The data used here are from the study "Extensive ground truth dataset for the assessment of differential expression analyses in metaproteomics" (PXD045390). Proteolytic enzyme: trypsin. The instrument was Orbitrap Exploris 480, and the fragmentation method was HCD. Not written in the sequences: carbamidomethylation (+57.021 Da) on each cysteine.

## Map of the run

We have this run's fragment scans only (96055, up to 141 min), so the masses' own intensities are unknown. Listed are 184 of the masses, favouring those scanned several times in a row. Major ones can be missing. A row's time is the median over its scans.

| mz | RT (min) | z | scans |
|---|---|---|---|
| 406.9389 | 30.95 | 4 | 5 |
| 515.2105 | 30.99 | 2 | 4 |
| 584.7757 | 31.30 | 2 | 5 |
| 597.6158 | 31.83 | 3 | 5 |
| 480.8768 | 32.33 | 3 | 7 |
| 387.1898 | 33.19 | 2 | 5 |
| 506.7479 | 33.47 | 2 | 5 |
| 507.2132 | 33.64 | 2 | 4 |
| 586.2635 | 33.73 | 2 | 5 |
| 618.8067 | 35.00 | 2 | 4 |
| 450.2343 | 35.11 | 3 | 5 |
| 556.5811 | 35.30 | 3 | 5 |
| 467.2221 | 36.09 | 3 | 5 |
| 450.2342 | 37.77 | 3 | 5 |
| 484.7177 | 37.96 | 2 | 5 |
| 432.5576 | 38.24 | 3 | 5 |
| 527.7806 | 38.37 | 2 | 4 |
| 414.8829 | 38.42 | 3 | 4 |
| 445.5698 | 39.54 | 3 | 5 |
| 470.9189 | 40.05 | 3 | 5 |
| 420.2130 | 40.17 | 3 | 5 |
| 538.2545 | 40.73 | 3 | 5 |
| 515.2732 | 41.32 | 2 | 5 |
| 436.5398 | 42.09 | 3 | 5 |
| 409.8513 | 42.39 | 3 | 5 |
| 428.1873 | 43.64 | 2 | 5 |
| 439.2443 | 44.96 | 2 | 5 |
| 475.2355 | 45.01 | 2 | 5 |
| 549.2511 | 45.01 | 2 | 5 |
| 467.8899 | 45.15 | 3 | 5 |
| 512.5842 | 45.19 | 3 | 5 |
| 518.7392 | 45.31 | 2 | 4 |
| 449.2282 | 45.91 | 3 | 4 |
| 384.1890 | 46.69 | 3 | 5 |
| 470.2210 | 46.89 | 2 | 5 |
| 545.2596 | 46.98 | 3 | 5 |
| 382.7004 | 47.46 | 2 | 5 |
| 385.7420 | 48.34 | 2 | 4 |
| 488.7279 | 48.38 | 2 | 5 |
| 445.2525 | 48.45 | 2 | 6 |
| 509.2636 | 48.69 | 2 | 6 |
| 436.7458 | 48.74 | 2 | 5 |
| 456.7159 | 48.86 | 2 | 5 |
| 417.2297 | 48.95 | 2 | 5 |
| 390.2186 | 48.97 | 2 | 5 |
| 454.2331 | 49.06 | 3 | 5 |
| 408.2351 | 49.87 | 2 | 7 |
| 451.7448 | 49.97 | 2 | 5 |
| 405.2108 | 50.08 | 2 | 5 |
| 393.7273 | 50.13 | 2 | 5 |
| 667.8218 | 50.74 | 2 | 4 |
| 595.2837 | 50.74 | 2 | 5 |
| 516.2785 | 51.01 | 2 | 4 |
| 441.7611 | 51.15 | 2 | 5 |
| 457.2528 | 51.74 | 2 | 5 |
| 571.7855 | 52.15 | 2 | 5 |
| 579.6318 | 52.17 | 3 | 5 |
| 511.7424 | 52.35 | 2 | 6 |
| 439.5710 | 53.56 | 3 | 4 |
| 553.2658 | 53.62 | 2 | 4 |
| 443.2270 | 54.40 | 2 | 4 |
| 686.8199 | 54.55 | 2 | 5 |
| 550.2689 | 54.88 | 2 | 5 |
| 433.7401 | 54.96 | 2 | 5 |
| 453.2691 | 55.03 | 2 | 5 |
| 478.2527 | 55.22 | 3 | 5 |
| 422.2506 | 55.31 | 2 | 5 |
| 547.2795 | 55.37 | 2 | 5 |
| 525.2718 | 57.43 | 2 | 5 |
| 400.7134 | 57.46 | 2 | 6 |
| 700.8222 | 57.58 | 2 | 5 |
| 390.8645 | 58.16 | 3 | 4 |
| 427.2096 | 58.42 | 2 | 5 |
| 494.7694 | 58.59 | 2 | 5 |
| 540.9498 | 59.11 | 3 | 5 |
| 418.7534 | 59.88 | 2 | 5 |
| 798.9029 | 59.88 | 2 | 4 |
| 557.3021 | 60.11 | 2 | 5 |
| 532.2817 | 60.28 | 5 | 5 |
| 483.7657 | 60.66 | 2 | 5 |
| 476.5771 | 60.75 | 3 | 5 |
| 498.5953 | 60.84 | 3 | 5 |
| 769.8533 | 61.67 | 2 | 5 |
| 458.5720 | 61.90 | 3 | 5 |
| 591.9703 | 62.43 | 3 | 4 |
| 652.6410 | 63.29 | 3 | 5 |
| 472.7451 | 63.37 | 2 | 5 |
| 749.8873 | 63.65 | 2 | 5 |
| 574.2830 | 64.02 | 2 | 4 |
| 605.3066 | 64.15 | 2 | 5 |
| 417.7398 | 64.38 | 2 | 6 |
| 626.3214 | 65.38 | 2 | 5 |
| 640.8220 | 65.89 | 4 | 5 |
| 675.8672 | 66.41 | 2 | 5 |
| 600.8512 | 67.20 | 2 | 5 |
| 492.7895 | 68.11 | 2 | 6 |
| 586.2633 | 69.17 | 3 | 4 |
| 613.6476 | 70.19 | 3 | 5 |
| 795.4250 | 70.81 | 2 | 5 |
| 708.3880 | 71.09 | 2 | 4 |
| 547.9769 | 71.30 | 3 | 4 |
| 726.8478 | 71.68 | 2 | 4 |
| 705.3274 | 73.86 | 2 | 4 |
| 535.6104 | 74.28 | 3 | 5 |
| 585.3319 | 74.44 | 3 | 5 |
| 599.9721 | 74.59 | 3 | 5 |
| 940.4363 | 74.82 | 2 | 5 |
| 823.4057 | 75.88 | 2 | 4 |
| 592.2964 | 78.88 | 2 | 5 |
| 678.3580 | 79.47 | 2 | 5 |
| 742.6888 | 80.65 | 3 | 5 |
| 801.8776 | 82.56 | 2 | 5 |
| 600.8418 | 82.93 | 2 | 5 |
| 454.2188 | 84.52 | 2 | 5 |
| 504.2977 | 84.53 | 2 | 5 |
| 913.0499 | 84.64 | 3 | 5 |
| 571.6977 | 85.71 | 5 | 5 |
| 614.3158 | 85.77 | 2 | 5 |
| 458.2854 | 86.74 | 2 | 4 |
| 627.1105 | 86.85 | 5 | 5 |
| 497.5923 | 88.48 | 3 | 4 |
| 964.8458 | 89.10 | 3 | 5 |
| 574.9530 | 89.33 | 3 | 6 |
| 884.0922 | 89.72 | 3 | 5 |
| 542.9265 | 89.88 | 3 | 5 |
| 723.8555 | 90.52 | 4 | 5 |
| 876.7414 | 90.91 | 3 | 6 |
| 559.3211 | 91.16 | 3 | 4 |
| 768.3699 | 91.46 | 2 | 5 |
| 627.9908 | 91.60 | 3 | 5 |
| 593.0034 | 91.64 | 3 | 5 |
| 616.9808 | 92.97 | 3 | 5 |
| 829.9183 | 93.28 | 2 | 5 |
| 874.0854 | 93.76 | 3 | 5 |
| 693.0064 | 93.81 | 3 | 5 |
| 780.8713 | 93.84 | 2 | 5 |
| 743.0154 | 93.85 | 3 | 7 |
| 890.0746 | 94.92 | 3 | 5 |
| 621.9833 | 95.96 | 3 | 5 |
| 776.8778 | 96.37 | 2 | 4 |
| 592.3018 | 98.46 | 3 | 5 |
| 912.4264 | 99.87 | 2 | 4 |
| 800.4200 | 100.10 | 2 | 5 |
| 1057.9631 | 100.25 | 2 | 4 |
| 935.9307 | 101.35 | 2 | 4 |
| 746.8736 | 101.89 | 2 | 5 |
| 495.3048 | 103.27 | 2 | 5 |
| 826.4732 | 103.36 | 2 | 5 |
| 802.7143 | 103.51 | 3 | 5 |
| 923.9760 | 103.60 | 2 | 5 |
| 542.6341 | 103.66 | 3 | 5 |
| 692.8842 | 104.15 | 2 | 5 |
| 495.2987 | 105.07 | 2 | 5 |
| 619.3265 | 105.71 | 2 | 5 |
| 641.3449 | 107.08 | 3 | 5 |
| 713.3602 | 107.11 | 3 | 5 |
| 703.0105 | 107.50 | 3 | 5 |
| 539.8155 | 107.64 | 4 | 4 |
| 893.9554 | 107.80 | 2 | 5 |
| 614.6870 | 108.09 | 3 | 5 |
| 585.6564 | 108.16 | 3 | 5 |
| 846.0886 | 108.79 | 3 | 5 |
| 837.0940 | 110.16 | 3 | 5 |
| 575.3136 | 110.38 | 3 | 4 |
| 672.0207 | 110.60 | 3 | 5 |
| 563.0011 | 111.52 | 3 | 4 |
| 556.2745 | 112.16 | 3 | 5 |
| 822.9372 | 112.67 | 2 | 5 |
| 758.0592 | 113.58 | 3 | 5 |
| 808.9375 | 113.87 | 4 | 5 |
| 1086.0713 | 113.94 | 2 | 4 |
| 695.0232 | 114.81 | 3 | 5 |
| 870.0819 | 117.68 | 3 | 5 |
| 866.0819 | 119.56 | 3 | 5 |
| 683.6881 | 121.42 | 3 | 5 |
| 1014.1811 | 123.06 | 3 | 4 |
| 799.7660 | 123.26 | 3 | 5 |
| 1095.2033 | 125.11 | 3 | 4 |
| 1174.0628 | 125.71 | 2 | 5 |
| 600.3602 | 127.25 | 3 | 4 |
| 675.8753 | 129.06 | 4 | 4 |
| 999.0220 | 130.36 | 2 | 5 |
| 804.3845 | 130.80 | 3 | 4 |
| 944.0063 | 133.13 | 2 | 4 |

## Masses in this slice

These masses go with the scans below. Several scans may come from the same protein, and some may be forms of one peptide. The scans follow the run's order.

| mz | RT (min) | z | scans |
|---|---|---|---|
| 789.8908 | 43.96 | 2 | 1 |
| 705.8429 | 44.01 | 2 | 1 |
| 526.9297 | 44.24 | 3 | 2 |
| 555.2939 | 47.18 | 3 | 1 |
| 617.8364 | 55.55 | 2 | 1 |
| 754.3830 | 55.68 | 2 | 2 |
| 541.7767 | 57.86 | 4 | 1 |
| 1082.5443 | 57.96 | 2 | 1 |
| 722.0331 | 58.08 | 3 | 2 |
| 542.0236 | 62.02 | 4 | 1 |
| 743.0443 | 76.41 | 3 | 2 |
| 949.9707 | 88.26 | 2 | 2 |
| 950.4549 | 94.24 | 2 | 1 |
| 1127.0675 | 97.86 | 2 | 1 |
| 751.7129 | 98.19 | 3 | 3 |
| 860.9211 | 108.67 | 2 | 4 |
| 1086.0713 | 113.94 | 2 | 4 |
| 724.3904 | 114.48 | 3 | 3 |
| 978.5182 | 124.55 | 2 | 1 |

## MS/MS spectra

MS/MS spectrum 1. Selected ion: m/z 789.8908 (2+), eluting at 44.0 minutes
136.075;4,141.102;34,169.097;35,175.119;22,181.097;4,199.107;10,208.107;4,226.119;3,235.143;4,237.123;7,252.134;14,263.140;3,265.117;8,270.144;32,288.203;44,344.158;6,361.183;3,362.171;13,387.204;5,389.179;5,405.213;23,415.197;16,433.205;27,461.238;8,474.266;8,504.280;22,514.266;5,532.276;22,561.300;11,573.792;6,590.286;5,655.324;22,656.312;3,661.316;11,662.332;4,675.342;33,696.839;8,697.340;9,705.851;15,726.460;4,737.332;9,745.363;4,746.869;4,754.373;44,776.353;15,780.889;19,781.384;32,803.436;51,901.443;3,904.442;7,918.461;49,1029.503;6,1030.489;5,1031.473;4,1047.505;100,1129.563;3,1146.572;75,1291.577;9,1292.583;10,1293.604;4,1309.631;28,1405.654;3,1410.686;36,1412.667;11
Peaks accounted for: y1+ (175.119), y2+ (288.203), y4+ (474.266), y5+ (561.300), y6+ (675.342), y7+ (803.436), y8+ (918.461), y9+ (1047.505), y10+ (1146.572), y10++ (573.792), y11+ (1309.631), y11++ (655.324), y12+ (1410.686), y12++ (705.851), y13++ (754.373), b2+ (169.097), b3+ (270.144), b4+ (433.205), b5+ (532.276), b6+ (661.316), b7+ (776.353), b8+ (904.442), b12+ (1291.577), y8-NH3+ (901.443), y9-H2O+ (1029.503), y9-NH3+ (1030.489), y12-H2O++ (696.839), y12-NH3++ (697.340), y13-H2O++ (745.363), b3-H2O+ (252.134), b4-H2O+ (415.197), b5-H2O+ (514.266), a2+ (141.102), a4+ (405.213), a5+ (504.280), prec-H2O++ (780.889), prec-NH3++ (781.384), internal-PT-H2O (181.097), internal-PT (199.107), internal-YV-CO (235.143), internal-TY-CO (237.123), internal-YV (263.140), internal-TY (265.117), internal-PTY-H2O (344.158), internal-PTY (362.171), internal-PTYV (461.238), imm(Y) (136.075), b12+ 13C (1292.583)
Likeliest peptide: APTYVEDKNSGELR
Conf.: 0.99
Not ruled out: none found

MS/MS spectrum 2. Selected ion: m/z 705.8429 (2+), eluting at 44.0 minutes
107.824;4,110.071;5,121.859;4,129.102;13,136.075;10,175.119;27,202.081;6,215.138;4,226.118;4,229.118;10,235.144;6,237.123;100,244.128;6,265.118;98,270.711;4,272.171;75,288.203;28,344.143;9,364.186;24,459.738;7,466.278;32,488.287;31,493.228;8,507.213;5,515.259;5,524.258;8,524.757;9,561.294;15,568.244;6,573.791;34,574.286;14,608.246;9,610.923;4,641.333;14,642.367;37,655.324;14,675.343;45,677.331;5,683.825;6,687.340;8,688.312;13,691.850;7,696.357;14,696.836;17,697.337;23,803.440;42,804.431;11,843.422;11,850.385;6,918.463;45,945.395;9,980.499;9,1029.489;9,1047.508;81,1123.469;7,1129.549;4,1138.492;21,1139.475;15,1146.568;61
Against scan 1, the neutral mass is about 168.10 Da lighter. Shared peaks include scan 1's y5+, y6+, y7+, y8+, y9+, y10+, y10++ and y11++. Moved by the same mass: scan 1's b5+ to 364.186 (b3+ here), b6+ to 493.228 (b4+ here), b7+ to 608.246 (b5+ here), b12+ to 1123.469 (b10+ here).
Peaks accounted for: y1+ (175.119), y2+ (288.203), y5+ (561.294), y6+ (675.343), y7+ (803.440), y8+ (918.463), y8++ (459.738), y9+ (1047.508), y9++ (524.258), y10+ (1146.568), y10++ (573.791), y11++ (655.324), b2+ (265.118), b3+ (364.186), b4+ (493.228), b5+ (608.246), b7+ (850.385), b10+ (1123.469), y9-H2O+ (1029.489), y9-H2O++ (515.259), y10-NH3+ (1129.549), a2+ (237.123), prec-H2O++ (696.836), prec-NH3++ (697.337), internal-NS (202.081), internal-VE (229.118), internal-DK (244.128), internal-VED (344.143), imm(Y) (136.075), y9++ 13C (524.757)
Likeliest peptide: TYVEDKNSGELR
Conf.: 0.99
Not ruled out: none found

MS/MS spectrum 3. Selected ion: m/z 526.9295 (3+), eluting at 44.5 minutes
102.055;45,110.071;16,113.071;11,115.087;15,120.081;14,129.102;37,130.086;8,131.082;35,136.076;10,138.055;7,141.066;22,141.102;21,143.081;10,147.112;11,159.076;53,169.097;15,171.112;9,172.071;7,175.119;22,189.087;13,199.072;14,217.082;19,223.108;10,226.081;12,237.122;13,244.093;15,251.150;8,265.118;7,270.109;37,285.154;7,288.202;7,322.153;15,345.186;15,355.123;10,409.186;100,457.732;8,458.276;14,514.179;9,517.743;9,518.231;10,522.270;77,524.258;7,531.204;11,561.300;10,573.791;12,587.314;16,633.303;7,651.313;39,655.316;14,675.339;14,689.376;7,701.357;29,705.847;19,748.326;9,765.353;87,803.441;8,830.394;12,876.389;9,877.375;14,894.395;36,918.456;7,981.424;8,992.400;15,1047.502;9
Same neutral mass as scan 1, in a different charge state. Recurring here: that scan's y5+, y6+, y7+, y8+, y9+, y10++, y11++ and y12++.
Peaks accounted for: y1+ (175.119), y2+ (288.202), y5+ (561.300), y6+ (675.339), y7+ (803.441), y8+ (918.456), y9+ (1047.502), y9++ (524.258), y10++ (573.791), y11++ (655.316), y12++ (705.847), b2+ (169.097), a2+ (141.102), imm(E) (102.055), imm(Y) (136.076)
Likeliest peptide: APTYVEDKNSGELR
Conf.: 0.90
Not ruled out: none found
Probably co-isolated: ASENELSM[Oxidation]R [z=2] - b2+ (159.076), y2+ (322.153), y3+ (409.186), y4+ (522.270), b5+ (531.204), y5+ (651.313), y6+ (765.353), y7+ (894.395), y8+ (981.424)

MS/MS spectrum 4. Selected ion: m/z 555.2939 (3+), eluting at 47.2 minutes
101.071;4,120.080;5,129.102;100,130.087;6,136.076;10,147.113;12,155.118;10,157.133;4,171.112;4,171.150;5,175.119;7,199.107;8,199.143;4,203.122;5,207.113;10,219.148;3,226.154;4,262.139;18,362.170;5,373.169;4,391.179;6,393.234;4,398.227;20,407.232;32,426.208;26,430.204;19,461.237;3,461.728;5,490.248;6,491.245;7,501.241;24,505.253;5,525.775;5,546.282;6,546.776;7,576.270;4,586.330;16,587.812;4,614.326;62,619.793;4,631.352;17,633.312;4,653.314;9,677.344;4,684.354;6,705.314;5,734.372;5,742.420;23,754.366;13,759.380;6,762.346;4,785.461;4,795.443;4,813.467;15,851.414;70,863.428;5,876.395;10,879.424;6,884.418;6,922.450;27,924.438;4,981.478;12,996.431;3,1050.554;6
Peaks accounted for: y1+ (147.113), y2+ (262.139), y3+ (391.179), y4+ (490.248), y5+ (653.314), y6+ (754.366), y7+ (851.414), y7++ (426.208), y8+ (922.450), y8++ (461.728), y9+ (1050.554), y9++ (525.775), b4+ (430.204), b5+ (501.241), b6+ (614.326), b7+ (742.420), b8++ (407.232), b11++ (587.812), b14++ (759.380), y1-H2O+ (129.102), y1-NH3+ (130.087), y3-H2O+ (373.169), b8-H2O+ (795.443), b8-H2O++ (398.227), a6+ (586.330), internal-PT-CO (171.112), internal-PT (199.107), internal-PTY (362.170), internal-PTYV (461.237), imm(Y) (136.076)
Likeliest peptide: RSADALKAPTYVEDK
Conf.: 0.99
Not ruled out: none found

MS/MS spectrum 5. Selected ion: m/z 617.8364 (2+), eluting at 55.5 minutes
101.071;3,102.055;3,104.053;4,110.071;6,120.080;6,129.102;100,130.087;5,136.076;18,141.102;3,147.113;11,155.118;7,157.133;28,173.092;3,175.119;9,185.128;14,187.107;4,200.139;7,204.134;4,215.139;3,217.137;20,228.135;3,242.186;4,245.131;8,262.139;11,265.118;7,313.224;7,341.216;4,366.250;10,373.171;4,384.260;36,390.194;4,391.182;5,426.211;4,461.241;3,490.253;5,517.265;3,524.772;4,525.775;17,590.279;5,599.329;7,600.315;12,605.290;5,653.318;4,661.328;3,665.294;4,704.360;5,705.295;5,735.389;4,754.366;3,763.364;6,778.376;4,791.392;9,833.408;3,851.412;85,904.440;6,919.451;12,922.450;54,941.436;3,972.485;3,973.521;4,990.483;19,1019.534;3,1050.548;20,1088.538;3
Compared with scan 4, the neutral mass is about 429.20 Da lighter. Shared peaks include scan 4's y4+, y5+, y6+, y7+, y7++, y8+, y9+ and y9++. Shifted by that mass: scan 4's b6+ to 185.128 (b2+ here), b7+ to 313.224 (b3+ here).
Peaks accounted for: y1+ (147.113), y2+ (262.139), y3+ (391.182), y4+ (490.253), y5+ (653.318), y6+ (754.366), y7+ (851.412), y7++ (426.211), y8+ (922.450), y9+ (1050.548), y9++ (525.775), b2+ (185.128), b3+ (313.224), b4+ (384.260), b9+ (973.521), y1-H2O+ (129.102), y1-NH3+ (130.087), y3-H2O+ (373.171), y7-H2O+ (833.408), y8-H2O+ (904.440), y9-NH3++ (517.265), b4-H2O+ (366.250), a2+ (157.133), internal-KA (200.139), internal-LK (242.186), internal-TY (265.118), internal-PTYV (461.241), internal-PTYVE (590.279), imm(E) (102.055), imm(Y) (136.076)
Likeliest peptide: ALKAPTYVEDK
Conf.: 0.99
Not ruled out: none found

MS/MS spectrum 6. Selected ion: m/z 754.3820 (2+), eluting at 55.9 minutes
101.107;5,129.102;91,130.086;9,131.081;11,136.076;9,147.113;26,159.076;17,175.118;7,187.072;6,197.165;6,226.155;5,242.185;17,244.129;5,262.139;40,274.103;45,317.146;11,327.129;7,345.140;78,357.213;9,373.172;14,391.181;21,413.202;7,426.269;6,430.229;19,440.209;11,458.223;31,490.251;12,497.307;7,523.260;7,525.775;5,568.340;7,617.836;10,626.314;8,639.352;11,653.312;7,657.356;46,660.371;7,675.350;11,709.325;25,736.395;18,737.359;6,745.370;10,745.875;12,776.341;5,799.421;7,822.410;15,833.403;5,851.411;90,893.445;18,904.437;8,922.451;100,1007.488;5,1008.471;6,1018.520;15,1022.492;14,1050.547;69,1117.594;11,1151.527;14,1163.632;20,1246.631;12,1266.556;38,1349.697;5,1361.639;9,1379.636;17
Relative to scan 4, the neutral mass is about 156.11 Da lighter. The peaks in common include that scan's y2+, y3+, y4+, y5+, y7+, y8+, y9+ and y9++. Shifted by that mass: that scan's b5+ to 345.140 (b4+ here), b6+ to 458.223 (b5+ here).
Peaks accounted for: y1+ (147.113), y2+ (262.139), y3+ (391.181), y4+ (490.251), y5+ (653.312), y7+ (851.411), y8+ (922.451), y9+ (1050.547), y9++ (525.775), y10+ (1163.632), y11++ (617.836), y12+ (1349.697), y12++ (675.350), b2+ (159.076), b3+ (274.103), b4+ (345.140), b5+ (458.223), b7+ (657.356), b10+ (1018.520), b11+ (1117.594), b12+ (1246.631), y1-H2O+ (129.102), y1-NH3+ (130.086), y2-H2O+ (244.129), y3-H2O+ (373.172), y7-H2O+ (833.403), y8-H2O+ (904.437), b4-H2O+ (327.129), b5-H2O+ (440.209), b8-H2O+ (736.395), a2+ (131.081), a4+ (317.146), a5+ (430.229), prec-NH3++ (745.875), internal-AD (187.072), internal-LK (242.185), imm(K) (101.107), imm(Y) (136.076)
Likeliest peptide: SADALKAPTYVEDK
Conf.: 0.99
Not ruled out: none found

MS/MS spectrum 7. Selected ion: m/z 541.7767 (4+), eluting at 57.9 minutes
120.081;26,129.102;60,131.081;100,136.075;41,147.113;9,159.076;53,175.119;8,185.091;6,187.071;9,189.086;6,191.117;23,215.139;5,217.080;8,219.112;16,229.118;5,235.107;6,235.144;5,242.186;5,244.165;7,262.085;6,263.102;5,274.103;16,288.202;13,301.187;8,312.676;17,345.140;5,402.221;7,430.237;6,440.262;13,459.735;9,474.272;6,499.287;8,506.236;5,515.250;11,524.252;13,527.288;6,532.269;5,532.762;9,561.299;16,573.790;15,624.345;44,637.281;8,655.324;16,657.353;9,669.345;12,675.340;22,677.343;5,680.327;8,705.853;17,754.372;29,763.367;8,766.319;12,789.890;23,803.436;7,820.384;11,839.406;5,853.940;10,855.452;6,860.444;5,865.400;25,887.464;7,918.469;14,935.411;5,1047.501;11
Compared with scan 1, this peptide measures about 585.31 Da heavier. Recurring here: scan 1's y6+, y7+, y8+, y9+, y10++, y11++, y12++ and y13++. Moved by the same mass: that scan's b3+ to 855.452 (b9+ here).
Peaks accounted for: y1+ (175.119), y2+ (288.202), y4+ (474.272), y5+ (561.299), y6+ (675.340), y7+ (803.436), y7++ (402.221), y8+ (918.469), y8++ (459.735), y9+ (1047.501), y9++ (524.252), y10++ (573.790), y11++ (655.324), y12++ (705.853), y13++ (754.372), y14++ (789.890), y15++ (853.940), y18+++ (669.345), b2+ (159.076), b3+ (274.103), b4+ (345.140), b7+ (657.353), b9+ (855.452), y9-H2O++ (515.250), a2+ (131.081), internal-AD (187.071), internal-VE (229.118), internal-LK (242.186), imm(Y) (136.075)
Likeliest peptide: SADALKAPTYVEDKNSGELR
Conf.: 0.99
Not ruled out: none found

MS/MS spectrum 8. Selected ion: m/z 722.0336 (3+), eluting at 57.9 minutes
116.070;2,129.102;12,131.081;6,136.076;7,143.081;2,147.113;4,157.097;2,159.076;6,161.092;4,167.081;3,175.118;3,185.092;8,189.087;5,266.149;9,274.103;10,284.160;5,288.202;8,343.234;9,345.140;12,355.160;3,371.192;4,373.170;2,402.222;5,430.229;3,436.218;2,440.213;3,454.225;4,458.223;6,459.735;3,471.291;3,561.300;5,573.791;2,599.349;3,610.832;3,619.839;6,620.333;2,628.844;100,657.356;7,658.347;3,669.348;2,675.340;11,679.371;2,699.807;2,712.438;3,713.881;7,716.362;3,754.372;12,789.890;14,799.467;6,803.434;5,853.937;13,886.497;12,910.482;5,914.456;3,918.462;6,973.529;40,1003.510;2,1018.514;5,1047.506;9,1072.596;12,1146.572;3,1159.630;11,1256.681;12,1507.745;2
The same neutral mass as scan 7, at another charge and at about the same time. The peaks in common include that scan's y8+, y8++, y9+, y10++, y13++, y14++, y15++ and y18+++.
Peaks accounted for: y1+ (175.118), y2+ (288.202), y5+ (561.300), y6+ (675.340), y7+ (803.434), y7++ (402.222), y8+ (918.462), y8++ (459.735), y9+ (1047.506), y10+ (1146.572), y10++ (573.791), y13+ (1507.745), y13++ (754.372), y14++ (789.890), y15++ (853.937), y16++ (910.482), y18++ (1003.510), y18+++ (669.348), b2+ (159.076), b3+ (274.103), b4+ (345.140), b5+ (458.223), b7+ (657.356), b10+ (1018.514), b5-H2O+ (440.213), a2+ (131.081), a5+ (430.229), prec-NH3+++ (716.362), internal-ADAL (371.192), imm(Y) (136.076)
Likeliest peptide: SADALKAPTYVEDKNSGELR
Conf.: 0.99
Not ruled out: none found
Probably co-isolated: STPSVSSSLQQPVK [z=2] - y1+ (147.113), b2+ (189.087), y3+ (343.234), b4+ (373.170), y4+ (471.291), y5+ (599.349), y6+ (712.438), y7+ (799.467), y8+ (886.497), y9+ (973.529), y10+ (1072.596), y11+ (1159.630), y12+ (1256.681)

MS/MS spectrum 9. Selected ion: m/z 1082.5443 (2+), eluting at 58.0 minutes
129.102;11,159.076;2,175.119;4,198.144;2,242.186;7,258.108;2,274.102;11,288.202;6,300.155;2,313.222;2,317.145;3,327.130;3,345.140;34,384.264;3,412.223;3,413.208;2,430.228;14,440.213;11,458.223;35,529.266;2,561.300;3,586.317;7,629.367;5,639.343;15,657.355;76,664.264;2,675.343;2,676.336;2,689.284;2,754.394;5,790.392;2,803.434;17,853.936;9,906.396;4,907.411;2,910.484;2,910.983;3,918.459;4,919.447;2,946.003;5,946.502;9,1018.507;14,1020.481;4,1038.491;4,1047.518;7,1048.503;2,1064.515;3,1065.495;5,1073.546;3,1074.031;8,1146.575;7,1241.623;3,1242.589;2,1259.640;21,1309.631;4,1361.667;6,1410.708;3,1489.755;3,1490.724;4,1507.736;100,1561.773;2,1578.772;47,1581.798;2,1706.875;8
The same neutral mass as scan 7, in a different charge state and at about the same time. Recurring here: that scan's y1+, y2+, y5+, y6+, y7+, y8+, y9+ and y15++.
Peaks accounted for: y1+ (175.119), y2+ (288.202), y5+ (561.300), y6+ (675.343), y7+ (803.434), y8+ (918.459), y9+ (1047.518), y10+ (1146.575), y11+ (1309.631), y13+ (1507.736), y14+ (1578.772), y15+ (1706.875), y15++ (853.936), y16++ (910.484), y17++ (946.003), b2+ (159.076), b3+ (274.102), b4+ (345.140), b5+ (458.223), b6+ (586.317), b7+ (657.355), b10+ (1018.507), b13+ (1361.667), b14+ (1489.755), y13-NH3+ (1490.724), b4-H2O+ (327.130), b5-H2O+ (440.213), b7-H2O+ (639.343), a4+ (317.145), a5+ (430.228), prec-H2O++ (1073.546), prec-NH3++ (1074.031), internal-LK (242.186), internal-ADA (258.108), internal-DAL (300.155), internal-ALK (313.222), y16++ 13C (910.983), y17++ 13C (946.502)
Likeliest peptide: SADALKAPTYVEDKNSGELR
Conf.: 0.99
Not ruled out: none found

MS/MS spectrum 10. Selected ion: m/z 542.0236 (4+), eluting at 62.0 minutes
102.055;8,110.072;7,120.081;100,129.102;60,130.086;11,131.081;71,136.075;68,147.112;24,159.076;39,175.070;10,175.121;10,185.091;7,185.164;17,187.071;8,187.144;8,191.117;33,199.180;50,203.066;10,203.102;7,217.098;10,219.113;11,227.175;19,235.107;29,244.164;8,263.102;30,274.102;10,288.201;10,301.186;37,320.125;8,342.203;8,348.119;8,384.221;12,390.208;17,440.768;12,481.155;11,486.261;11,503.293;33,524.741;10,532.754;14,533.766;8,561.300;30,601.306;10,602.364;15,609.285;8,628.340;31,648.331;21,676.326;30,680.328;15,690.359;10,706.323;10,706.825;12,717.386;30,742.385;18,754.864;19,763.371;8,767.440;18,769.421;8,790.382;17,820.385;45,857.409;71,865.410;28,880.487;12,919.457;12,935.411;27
Compared with scan 8, this peptide measures about 0.99 Da heavier. Recurring here: scan 8's b2+, b3+, y1+, y2+ and y5+. Shifted by that mass, divided by the ion's charge: scan 8's y6+ to 676.326, y8+ to 919.457, y13++ to 754.864, y14++ to 790.382.
Peaks accounted for: y1+ (175.121), y2+ (288.201), y5+ (561.300), y6+ (676.326), y8+ (919.457), y9++ (524.741), y13++ (754.864), y14++ (790.382), b2+ (159.076), b3+ (274.102), a2+ (131.081), imm(E) (102.055), imm(Y) (136.075)
Likeliest peptide: SADALKAPTYVEDKN[Deamidated]SGELR
Conf.: 0.98
Not ruled out: none found

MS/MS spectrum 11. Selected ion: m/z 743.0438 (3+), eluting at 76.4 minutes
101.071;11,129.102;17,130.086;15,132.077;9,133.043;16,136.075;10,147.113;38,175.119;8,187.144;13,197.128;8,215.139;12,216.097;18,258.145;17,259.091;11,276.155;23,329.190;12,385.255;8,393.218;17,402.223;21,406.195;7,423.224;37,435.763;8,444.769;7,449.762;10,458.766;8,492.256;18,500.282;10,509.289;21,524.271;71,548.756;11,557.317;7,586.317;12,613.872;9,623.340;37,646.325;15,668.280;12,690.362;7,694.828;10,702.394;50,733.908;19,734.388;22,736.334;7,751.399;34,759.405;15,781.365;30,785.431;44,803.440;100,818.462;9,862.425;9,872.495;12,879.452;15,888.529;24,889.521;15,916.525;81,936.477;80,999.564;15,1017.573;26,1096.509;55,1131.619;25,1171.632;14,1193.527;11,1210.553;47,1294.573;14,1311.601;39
Peaks accounted for: y1+ (147.113), y2+ (276.155), y3+ (423.224), y4+ (524.271), y5+ (623.340), y6+ (751.399), y7+ (879.452), y8+ (936.477), y9+ (1096.509), y9++ (548.756), y10+ (1210.553), y11+ (1311.601), b3+ (329.190), b4+ (492.256), b6+ (702.394), b7+ (803.440), b7++ (402.223), b8+ (916.525), b8++ (458.766), b9+ (1017.573), b9++ (509.289), b10+ (1131.619), b11++ (646.325), y1-H2O+ (129.102), y1-NH3+ (130.086), y2-H2O+ (258.145), y3-NH3+ (406.195), y7-NH3+ (862.425), y10-NH3+ (1193.527), y11-NH3+ (1294.573), b7-H2O+ (785.431), b7-H2O++ (393.218), b8-H2O++ (449.762), b9-H2O+ (999.564), b9-H2O++ (500.282), a8+ (888.529), internal-LT-CO (187.144), internal-LT-H2O (197.128), internal-LT (215.139), internal-TN (216.097), imm(Q) (101.071), imm(C(cam)) (133.043), imm(Y) (136.075)
Likeliest peptide: ATRYPLTITNCGQQVTFEK
Conf.: 0.99
Not ruled out: none found

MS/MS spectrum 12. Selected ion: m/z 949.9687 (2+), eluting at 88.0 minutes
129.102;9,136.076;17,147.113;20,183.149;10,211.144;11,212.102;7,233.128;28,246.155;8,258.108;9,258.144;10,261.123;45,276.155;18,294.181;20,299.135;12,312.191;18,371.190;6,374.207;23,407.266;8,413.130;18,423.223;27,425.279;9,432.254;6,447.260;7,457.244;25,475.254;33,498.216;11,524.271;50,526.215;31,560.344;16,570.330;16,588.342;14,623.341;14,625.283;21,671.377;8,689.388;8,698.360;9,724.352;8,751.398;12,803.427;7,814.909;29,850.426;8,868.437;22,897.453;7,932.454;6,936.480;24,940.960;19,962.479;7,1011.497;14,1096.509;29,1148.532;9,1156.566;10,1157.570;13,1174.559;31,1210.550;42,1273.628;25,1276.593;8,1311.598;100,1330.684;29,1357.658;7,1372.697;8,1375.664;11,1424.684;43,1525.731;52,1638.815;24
Relative to scan 11, this peptide measures about 328.19 Da lighter. The peaks in common include scan 11's y3+, y4+, y5+, y6+, y8+, y9+, y10+ and y11+. Moved by the same mass: that scan's b6+ to 374.207 (b3+ here), b7+ to 475.254 (b4+ here), b8+ to 588.342 (b5+ here), b9+ to 689.388 (b6+ here), b10+ to 803.427 (b7+ here).
Peaks accounted for: y1+ (147.113), y2+ (276.155), y3+ (423.223), y4+ (524.271), y5+ (623.341), y6+ (751.398), y8+ (936.480), y9+ (1096.509), y10+ (1210.550), y11+ (1311.598), y12+ (1424.684), y13+ (1525.731), y14+ (1638.815), y15++ (868.437), b2+ (261.123), b3+ (374.207), b4+ (475.254), b5+ (588.342), b6+ (689.388), b7+ (803.427), b10+ (1148.532), b11+ (1276.593), b12+ (1375.664), y1-H2O+ (129.102), y2-H2O+ (258.144), b4-H2O+ (457.244), b5-H2O+ (570.330), b6-H2O+ (671.377), b12-H2O+ (1357.658), a2+ (233.128), a4+ (447.260), a5+ (560.344), prec-H2O++ (940.960), internal-PL-CO (183.149), internal-PL (211.144), internal-PLT-H2O (294.181), internal-PLT (312.191), imm(Y) (136.076)
Likeliest peptide: YPLTITNCGQQVTFEK
Conf.: 0.99
Not ruled out: none found

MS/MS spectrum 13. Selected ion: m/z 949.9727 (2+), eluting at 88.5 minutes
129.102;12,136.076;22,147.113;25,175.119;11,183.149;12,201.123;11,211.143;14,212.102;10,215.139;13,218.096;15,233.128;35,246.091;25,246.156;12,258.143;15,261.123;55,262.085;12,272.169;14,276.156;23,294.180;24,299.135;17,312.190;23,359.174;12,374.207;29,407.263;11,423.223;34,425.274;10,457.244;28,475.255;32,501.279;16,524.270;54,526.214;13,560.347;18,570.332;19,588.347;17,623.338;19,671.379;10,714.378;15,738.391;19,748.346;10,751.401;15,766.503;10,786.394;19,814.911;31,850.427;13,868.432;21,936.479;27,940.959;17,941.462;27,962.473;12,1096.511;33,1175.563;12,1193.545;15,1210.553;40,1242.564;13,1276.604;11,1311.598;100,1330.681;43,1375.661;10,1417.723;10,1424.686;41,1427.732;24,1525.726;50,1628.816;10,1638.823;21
Same precursor as scan 12 and at about the same time. The peaks in common include that scan's y8+, y9+, y10+, y11+, y12+, y13+, y14+ and y15++.
Peaks accounted for: y1+ (147.113), y2+ (276.156), y3+ (423.223), y4+ (524.270), y5+ (623.338), y6+ (751.401), y8+ (936.479), y9+ (1096.511), y10+ (1210.553), y11+ (1311.598), y12+ (1424.686), y13+ (1525.726), y14+ (1638.823), y15++ (868.432), b2+ (261.123), b3+ (374.207), b4+ (475.255), b5+ (588.347), b11+ (1276.604), b12+ (1375.661), y1-H2O+ (129.102), y2-H2O+ (258.143), b4-H2O+ (457.244), b5-H2O+ (570.332), b6-H2O+ (671.379), b7-NH3+ (786.394), a2+ (233.128), a5+ (560.347), prec-H2O++ (940.959), prec-NH3++ (941.462), internal-PL-CO (183.149), internal-VT (201.123), internal-PL (211.143), internal-LT (215.139), internal-PLT-H2O (294.180), internal-PLT (312.190), internal-PLTI (425.274), imm(Y) (136.076)
Likeliest peptide: YPLTITNCGQQVTFEK
Conf.: 0.99
Not ruled out: none found

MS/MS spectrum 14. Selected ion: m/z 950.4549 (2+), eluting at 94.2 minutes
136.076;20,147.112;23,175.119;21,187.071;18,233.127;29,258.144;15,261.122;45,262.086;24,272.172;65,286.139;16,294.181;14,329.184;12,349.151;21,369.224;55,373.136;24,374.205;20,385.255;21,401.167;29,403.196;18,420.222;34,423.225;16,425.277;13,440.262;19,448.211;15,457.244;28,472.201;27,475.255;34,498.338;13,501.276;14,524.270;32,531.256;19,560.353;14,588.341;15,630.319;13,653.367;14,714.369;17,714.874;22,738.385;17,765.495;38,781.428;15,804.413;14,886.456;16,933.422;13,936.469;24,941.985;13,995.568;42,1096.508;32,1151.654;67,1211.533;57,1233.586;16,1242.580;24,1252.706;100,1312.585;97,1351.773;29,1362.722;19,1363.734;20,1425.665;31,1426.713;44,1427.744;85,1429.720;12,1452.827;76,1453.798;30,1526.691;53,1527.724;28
Relative to scan 13, the neutral mass is about 0.96 Da heavier. Shared peaks include scan 13's b3+, b4+, b5+, y1+, y3+, y4+, y8+ and y9+. Moved by the same mass: that scan's y10+ to 1211.533, y11+ to 1312.585, y12+ to 1425.665, y13+ to 1526.691.
Peaks accounted for: y1+ (147.112), y3+ (423.225), y4+ (524.270), y8+ (936.469), y9+ (1096.508), y10+ (1211.533), y11+ (1312.585), y12+ (1425.665), y13+ (1526.691), b2+ (261.122), b3+ (374.205), b4+ (475.255), b5+ (588.341), b7+ (804.413), y2-H2O+ (258.144), b4-H2O+ (457.244), a2+ (233.127), internal-QVT (329.184), internal-PLTI (425.277), imm(Y) (136.076)
Likeliest peptide: YPLTITN[Deamidated]CGQQVTFEK
Conf.: 0.99
Not ruled out: none found

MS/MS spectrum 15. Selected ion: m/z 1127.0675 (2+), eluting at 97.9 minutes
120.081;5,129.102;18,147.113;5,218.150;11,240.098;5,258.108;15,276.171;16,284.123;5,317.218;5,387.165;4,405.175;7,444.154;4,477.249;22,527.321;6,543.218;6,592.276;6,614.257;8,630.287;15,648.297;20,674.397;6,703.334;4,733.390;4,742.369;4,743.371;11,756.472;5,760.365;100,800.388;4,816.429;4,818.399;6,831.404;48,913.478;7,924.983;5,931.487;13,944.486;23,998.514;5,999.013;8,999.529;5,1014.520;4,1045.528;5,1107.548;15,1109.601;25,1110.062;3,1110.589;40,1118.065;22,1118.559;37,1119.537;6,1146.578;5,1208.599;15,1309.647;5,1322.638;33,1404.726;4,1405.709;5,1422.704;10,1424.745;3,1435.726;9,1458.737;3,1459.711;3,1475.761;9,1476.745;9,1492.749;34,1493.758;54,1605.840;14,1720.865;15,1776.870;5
Peaks accounted for: y1+ (147.113), y2+ (218.150), y3+ (317.218), y4+ (477.249), y5+ (592.276), y7+ (760.365), y8+ (831.404), y9+ (944.486), y10+ (1107.548), y11+ (1208.599), y12+ (1322.638), y13+ (1435.726), y14+ (1492.749), y15+ (1605.840), y16+ (1720.865), y17++ (924.983), y18++ (998.514), b2+ (258.108), b3+ (405.175), b5+ (648.297), b7+ (818.399), b8+ (931.487), b9+ (1045.528), b10+ (1146.578), b11+ (1309.647), b13+ (1493.758), b16+ (1776.870), y1-H2O+ (129.102), b2-H2O+ (240.098), b3-H2O+ (387.165), b5-H2O+ (630.287), b6-H2O+ (743.371), b7-H2O+ (800.388), b8-H2O+ (913.478), b12-H2O+ (1404.726), b12-NH3+ (1405.709), b13-H2O+ (1475.761), b13-NH3+ (1476.745), prec-H2O++ (1118.065), prec-NH3++ (1118.559), internal-FK (276.171), internal-PAD (284.123), internal-PADC (444.154), internal-PADCVA (614.257), imm(F) (120.081), y18++ 13C (999.013)
Likeliest peptide: EQFKDLGINTYLAPADCVAK
Conf.: 0.99
Not ruled out: none found

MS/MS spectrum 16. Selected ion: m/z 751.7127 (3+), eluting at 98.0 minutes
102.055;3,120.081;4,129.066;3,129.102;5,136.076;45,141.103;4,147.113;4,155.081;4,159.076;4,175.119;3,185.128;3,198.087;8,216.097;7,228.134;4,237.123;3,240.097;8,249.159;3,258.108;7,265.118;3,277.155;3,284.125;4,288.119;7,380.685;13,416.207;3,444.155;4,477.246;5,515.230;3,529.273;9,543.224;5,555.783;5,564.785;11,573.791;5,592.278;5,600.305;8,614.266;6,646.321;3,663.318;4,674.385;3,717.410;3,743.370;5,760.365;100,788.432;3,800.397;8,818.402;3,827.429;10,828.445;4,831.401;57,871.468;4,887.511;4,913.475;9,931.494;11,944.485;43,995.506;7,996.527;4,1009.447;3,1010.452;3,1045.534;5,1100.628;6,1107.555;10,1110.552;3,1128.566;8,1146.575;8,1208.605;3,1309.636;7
Same neutral mass as scan 15, at another charge and at about the same time. Shared peaks include that scan's y1+, y4+, y5+, y7+, y8+, y9+, y10+ and y11+.
Peaks accounted for: y1+ (147.113), y4+ (477.246), y5+ (592.278), y6+ (663.318), y7+ (760.365), y7++ (380.685), y8+ (831.401), y8++ (416.207), y9+ (944.485), y10+ (1107.555), y11+ (1208.605), b2+ (258.108), b7+ (818.402), b8+ (931.494), b9+ (1045.534), b10+ (1146.575), b10++ (573.791), b11+ (1309.636), y1-H2O+ (129.102), b2-H2O+ (240.097), b6-H2O+ (743.370), b7-H2O+ (800.397), b8-H2O+ (913.475), b10-H2O+ (1128.566), b10-H2O++ (564.785), b11-H2O++ (646.321), a1+ (102.055), internal-LA (185.128), internal-NT-H2O (198.087), internal-NT (216.097), internal-IN (228.134), internal-TY-CO (237.123), internal-YL-CO (249.159), internal-TY (265.118), internal-YL (277.155), internal-PAD (284.125), internal-PADC (444.155), internal-PADCV (543.224), imm(F) (120.081), imm(Y) (136.076)
Likeliest peptide: EQFKDLGINTYLAPADCVAK
Conf.: 0.99
Not ruled out: none found

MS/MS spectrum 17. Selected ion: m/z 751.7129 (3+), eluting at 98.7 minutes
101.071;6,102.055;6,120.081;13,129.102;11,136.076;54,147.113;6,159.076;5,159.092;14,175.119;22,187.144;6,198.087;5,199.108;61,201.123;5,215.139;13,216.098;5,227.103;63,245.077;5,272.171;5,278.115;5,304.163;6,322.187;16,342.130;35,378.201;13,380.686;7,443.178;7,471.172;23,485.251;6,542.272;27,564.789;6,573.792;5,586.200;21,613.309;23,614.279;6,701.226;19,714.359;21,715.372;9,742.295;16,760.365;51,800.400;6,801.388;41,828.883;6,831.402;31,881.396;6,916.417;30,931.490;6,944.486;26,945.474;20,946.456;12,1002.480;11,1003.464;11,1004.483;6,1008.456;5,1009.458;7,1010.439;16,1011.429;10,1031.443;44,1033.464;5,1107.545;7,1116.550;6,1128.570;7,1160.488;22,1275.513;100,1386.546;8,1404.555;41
Same precursor as scan 16. Recurring here: that scan's b8+, b10++, y1+, y7+, y7++, y8+, y9+ and y10+.
Peaks accounted for: y1+ (147.113), y7+ (760.365), y7++ (380.686), y8+ (831.402), y9+ (944.486), y10+ (1107.545), b8+ (931.490), b10++ (573.792), y1-H2O+ (129.102), y2-NH3+ (201.123), b7-H2O+ (800.400), b10-H2O+ (1128.570), b10-H2O++ (564.789), a1+ (102.055), internal-TYL (378.201), imm(Q) (101.071), imm(F) (120.081), imm(Y) (136.076)
Likeliest peptide: EQFKDLGINTYLAPADCVAK
Conf.: 0.90
Not ruled out: none found

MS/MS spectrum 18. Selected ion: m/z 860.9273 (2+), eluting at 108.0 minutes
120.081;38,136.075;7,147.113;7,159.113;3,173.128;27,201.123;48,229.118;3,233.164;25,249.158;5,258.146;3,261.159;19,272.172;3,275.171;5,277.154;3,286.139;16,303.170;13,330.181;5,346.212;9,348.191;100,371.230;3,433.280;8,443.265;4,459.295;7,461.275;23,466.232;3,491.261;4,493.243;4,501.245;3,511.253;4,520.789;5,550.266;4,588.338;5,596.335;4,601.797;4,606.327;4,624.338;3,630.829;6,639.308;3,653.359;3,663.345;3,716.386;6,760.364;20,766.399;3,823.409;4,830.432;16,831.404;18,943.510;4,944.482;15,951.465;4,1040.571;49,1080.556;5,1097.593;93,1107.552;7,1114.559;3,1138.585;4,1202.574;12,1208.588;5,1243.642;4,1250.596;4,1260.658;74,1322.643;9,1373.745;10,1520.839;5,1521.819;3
Compared with scan 16, the neutral mass is about 532.28 Da lighter. Shared peaks include scan 16's y1+, y7+, y8+, y9+, y10+ and y11+.
Peaks accounted for: y1+ (147.113), y7+ (760.364), y8+ (831.404), y9+ (944.482), y10+ (1107.552), y11+ (1208.588), y12+ (1322.643), b2+ (229.118), b3+ (286.139), a2+ (201.123), a3+ (258.146), imm(Y) (136.075)
Likeliest peptide: DLGINTYLAPADCVAK
Conf.: 0.99
Not ruled out: none found
Probably co-isolated: SIFIYGPINQELAQK [z=2] - y2+ (275.171), b3+ (348.191), y4+ (459.295), b4+ (461.275), y5+ (588.338), b5+ (624.338), y7+ (830.432), y9+ (1040.571), y10+ (1097.593), y11+ (1260.658), y12+ (1373.745)

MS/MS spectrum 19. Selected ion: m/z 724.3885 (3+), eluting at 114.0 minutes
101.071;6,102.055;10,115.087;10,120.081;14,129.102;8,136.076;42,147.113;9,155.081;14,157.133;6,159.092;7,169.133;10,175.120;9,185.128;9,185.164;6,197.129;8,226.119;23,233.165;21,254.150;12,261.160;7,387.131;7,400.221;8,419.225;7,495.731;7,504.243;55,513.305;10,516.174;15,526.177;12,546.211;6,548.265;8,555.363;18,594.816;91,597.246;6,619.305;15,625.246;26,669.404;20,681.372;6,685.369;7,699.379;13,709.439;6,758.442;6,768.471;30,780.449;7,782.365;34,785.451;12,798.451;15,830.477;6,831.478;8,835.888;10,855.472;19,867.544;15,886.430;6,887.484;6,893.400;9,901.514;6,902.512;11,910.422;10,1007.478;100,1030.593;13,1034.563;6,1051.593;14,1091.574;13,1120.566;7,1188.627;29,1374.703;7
Peaks accounted for: y1+ (147.113), y4+ (419.225), y5+ (548.265), y6+ (619.305), y7+ (782.365), y8+ (910.422), y9+ (1007.478), y9++ (504.243), y10+ (1120.566), b2+ (185.128), b6+ (513.305), b7+ (699.379), b8+ (798.451), b9+ (855.472), b11+ (1051.593), y1-H2O+ (129.102), y8-NH3+ (893.400), y9-NH3++ (495.731), b7-H2O+ (681.372), a2+ (157.133), internal-GP (155.081), internal-PV-CO (169.133), internal-PV (197.129), internal-PQ (226.119), internal-VGP (254.150), imm(Q) (101.071), imm(E) (102.055), imm(Y) (136.076), imm(W) (159.092)
Likeliest peptide: IAGTAVWVGPVLPQYAEANSK
Conf.: 0.99
Not ruled out: none found
Probably co-isolated: M[Oxidation]CFAVPCEEYVVNPVLAR [z=3] - y1+ (175.120), b4+ (526.177), y5+ (555.363), b5+ (625.246), y6+ (669.404), y7+ (768.471), y8+ (867.544)

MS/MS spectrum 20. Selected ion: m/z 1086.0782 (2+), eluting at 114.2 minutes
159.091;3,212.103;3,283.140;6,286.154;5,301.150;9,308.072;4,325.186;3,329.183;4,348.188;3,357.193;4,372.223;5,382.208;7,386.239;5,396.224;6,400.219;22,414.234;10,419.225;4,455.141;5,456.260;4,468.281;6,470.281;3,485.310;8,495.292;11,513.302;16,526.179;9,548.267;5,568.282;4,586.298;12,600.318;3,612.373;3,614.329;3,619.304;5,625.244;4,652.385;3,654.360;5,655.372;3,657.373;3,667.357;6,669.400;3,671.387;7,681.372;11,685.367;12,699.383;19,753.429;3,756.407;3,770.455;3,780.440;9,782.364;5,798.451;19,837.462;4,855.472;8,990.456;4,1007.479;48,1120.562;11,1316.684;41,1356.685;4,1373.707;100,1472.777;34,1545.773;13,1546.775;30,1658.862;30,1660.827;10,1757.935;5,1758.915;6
Same neutral mass as scan 19, at another charge and at about the same time. The peaks in common include scan 19's b8+, b9+, y4+, y5+, y6+, y7+, y9+ and y10+.
Peaks accounted for: y3+ (348.188), y4+ (419.225), y5+ (548.267), y6+ (619.304), y7+ (782.364), y9+ (1007.479), y10+ (1120.562), y12+ (1316.684), y13+ (1373.707), y14+ (1472.777), y15+ (1658.862), y16+ (1757.935), b5+ (414.234), b6+ (513.302), b7+ (699.383), b8+ (798.451), b9+ (855.472), y9-NH3+ (990.456), y13-NH3+ (1356.685), b4-H2O+ (325.186), b5-H2O+ (396.224), b6-H2O+ (495.292), b7-H2O+ (681.372), b8-H2O+ (780.440), b9-H2O+ (837.462), a5+ (386.239), a6+ (485.310), a7+ (671.387), a8+ (770.455), internal-VW (286.154), internal-AGTA (301.150), internal-GTAV (329.183), internal-AVW (357.193), internal-AVWV (456.260), imm(W) (159.091)
Likeliest peptide: IAGTAVWVGPVLPQYAEANSK
Conf.: 0.99
Not ruled out: none found
Probably co-isolated: M[Oxidation]CFAVPCEEYVVNPVLAR [z=2] - b2+ (308.072), b3+ (455.141), b4+ (526.179), b5+ (625.244), y6+ (669.400), y13+ (1545.773)

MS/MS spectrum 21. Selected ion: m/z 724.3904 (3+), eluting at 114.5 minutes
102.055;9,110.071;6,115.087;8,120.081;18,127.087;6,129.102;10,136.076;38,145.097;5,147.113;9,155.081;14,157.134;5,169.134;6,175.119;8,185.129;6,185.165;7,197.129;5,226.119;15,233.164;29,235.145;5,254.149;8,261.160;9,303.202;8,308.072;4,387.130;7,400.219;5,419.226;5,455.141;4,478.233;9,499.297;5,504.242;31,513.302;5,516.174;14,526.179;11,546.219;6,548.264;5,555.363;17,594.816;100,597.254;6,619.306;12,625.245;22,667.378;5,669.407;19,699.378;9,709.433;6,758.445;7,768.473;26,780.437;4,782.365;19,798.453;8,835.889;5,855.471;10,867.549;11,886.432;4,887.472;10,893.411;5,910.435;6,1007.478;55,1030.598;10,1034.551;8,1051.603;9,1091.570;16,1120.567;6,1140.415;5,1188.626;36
Same precursor as scan 19 and at about the same time. Recurring here: that scan's y4+, y5+, y6+, y7+, y8+, y9+, y9++ and y10+.
Peaks accounted for: y1+ (147.113), y4+ (419.226), y5+ (548.264), y6+ (619.306), y7+ (782.365), y8+ (910.435), y9+ (1007.478), y9++ (504.242), y10+ (1120.567), b2+ (185.129), b6+ (513.302), b7+ (699.378), b8+ (798.453), b9+ (855.471), b11+ (1051.603), y1-H2O+ (129.102), y8-NH3+ (893.411), b8-H2O+ (780.437), a2+ (157.134), internal-VGP (254.149), imm(E) (102.055), imm(Y) (136.076)
Likeliest peptide: IAGTAVWVGPVLPQYAEANSK
Conf.: 0.99
Not ruled out: none found
Probably co-isolated: M[Oxidation]CFAVPCEEYVVNPVLAR [z=3] - y1+ (175.119), b2+ (308.072), b3+ (455.141), b4+ (526.179), y5+ (555.363), b5+ (625.245), y6+ (669.407), y7+ (768.473), b9+ (1140.415)

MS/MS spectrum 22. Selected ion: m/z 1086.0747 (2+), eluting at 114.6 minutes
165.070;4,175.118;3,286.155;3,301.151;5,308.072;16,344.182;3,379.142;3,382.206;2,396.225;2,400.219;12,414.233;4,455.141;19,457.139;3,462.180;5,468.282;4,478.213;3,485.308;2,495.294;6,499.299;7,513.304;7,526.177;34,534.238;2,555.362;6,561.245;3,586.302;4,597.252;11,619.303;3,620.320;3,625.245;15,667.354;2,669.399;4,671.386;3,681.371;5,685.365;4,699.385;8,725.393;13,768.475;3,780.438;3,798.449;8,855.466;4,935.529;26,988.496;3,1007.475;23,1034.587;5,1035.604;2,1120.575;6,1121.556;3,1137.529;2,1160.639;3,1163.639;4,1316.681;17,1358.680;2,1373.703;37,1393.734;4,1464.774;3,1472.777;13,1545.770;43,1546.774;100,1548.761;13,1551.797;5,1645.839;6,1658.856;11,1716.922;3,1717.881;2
The same precursor as scan 20 and at about the same time. Recurring here: that scan's b9+, y6+, y9+, y10+, y12+, y13+, y14+ and y15+.
Peaks accounted for: y6+ (619.303), y9+ (1007.475), y10+ (1120.575), y12+ (1316.681), y13+ (1373.703), y14+ (1472.777), y15+ (1658.856), b5+ (414.233), b6+ (513.304), b7+ (699.385), b8+ (798.449), b9+ (855.466), b5-H2O+ (396.225), b6-H2O+ (495.294), b7-H2O+ (681.371), b8-H2O+ (780.438), a6+ (485.308), a7+ (671.386), internal-AGTA (301.151)
Likeliest peptide: IAGTAVWVGPVLPQYAEANSK
Conf.: 0.90
Not ruled out: none found
Probably co-isolated: M[Oxidation]CFAVPCEEYVVNPVLAR [z=2] - y1+ (175.118), b2+ (308.072), b3+ (455.141), b4+ (526.177), y5+ (555.362), b5+ (625.245), y6+ (669.399), y7+ (768.475), y13+ (1545.770)

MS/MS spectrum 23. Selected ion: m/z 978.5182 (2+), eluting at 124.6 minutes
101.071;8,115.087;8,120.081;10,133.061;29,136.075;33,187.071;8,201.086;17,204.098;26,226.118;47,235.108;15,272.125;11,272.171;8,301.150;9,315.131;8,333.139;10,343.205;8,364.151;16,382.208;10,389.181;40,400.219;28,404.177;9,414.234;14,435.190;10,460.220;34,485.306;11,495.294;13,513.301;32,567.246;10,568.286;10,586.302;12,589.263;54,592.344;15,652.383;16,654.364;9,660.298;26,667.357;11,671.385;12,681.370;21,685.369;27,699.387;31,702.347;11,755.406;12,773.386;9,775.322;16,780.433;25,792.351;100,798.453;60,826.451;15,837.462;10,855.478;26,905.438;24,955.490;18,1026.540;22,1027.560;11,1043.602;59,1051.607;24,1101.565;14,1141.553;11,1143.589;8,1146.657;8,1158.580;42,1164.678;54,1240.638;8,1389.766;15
Relative to scan 22, the neutral mass is about 215.11 Da lighter. Recurring here: scan 22's b5+, b6+, b7+, b8+ and b9+. Moved by the same mass: that scan's y9+ to 792.351 (y7+ here), y12+ to 1101.565 (y10+ here), y13+ to 1158.580 (y11+ here).
Peaks accounted for: y1+ (133.061), y2+ (204.098), y3+ (333.139), y4+ (404.177), y5+ (567.246), y7+ (792.351), y8+ (905.438), y10+ (1101.565), y11+ (1158.580), b5+ (414.234), b6+ (513.301), b7+ (699.387), b8+ (798.453), b9+ (855.478), b11+ (1051.607), b12+ (1164.678), b14+ (1389.766), y2-NH3+ (187.071), y3-H2O+ (315.131), y7-NH3+ (775.322), y11-NH3+ (1141.553), y12-NH3+ (1240.638), b6-H2O+ (495.294), b7-H2O+ (681.370), b8-H2O+ (780.433), b9-H2O+ (837.462), b12-H2O+ (1146.657), a6+ (485.306), a7+ (671.385), internal-AE (201.086), internal-PQ (226.118), internal-YA (235.108), internal-AEA (272.125), internal-AGTA (301.150), internal-YAE (364.151), internal-PQY (389.181), internal-YAEA (435.190), internal-PQYA (460.220), internal-PQYAE (589.263), internal-PQYAEA (660.298), imm(Q) (101.071), imm(Y) (136.075)
Likeliest peptide: IAGTAVWVGPVLPQYAEAN
Conf.: 0.99
Not ruled out: none found

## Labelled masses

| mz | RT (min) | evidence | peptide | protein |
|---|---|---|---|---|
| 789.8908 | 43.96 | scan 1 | APTYVEDKNSGELR | rpmF |
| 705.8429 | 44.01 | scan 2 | TYVEDKNSGELR | rpmF |
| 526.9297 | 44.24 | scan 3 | APTYVEDKNSGELR | rpmF |
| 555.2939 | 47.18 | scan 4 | RSADALKAPTYVEDK | rpmF |
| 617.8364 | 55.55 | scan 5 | ALKAPTYVEDK | rpmF |
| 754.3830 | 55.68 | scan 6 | SADALKAPTYVEDK | rpmF |
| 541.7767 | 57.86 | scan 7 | SADALKAPTYVEDKNSGELR | rpmF |
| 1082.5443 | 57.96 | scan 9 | SADALKAPTYVEDKNSGELR | rpmF |
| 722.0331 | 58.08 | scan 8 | SADALKAPTYVEDKNSGELR | rpmF |
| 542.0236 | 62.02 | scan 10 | SADALKAPTYVEDKN[Deamidated]SGELR | rpmF |
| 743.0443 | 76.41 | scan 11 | ATRYPLTITNCGQQVTFEK | Cationic solute-binding component of ABC transporter (Q1MET5) |
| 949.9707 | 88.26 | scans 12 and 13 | YPLTITNCGQQVTFEK | Cationic solute-binding component of ABC transporter (Q1MET5) |
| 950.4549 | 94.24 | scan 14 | YPLTITN[Deamidated]CGQQVTFEK | Cationic solute-binding component of ABC transporter (Q1MET5) |
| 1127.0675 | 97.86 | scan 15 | EQFKDLGINTYLAPADCVAK | Cationic solute-binding component of ABC transporter (Q1MET5) |
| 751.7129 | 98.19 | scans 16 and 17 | EQFKDLGINTYLAPADCVAK | Cationic solute-binding component of ABC transporter (Q1MET5) |
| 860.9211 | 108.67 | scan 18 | DLGINTYLAPADCVAK | Cationic solute-binding component of ABC transporter (Q1MET5) |
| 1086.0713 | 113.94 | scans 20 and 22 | IAGTAVWVGPVLPQYAEANSK | Cationic solute-binding component of ABC transporter (Q1MET5) |
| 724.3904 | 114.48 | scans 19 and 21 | IAGTAVWVGPVLPQYAEANSK | Cationic solute-binding component of ABC transporter (Q1MET5) |
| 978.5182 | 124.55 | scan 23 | IAGTAVWVGPVLPQYAEAN | Cationic solute-binding component of ABC transporter (Q1MET5) |

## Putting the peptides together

- Scans 1, 2, 3, 4, 5, 6, 7, 8, 9 and 10: 6 peptides of Large ribosomal subunit protein bL32 (rpmF, Q1MAD1, Rhizobium johnstonii). These scans cover residues 17-37 of its 61 residues.
- Scans 11, 12, 13, 14, 15, 16, 17, 18, 19, 20, 21, 22 and 23: 6 peptides of Cationic solute-binding component of ABC transporter (RL3052, Q1MET5, Rhizobium johnstonii). These scans cover residues 24-42, 67-87 and 127-146 of its 338 residues.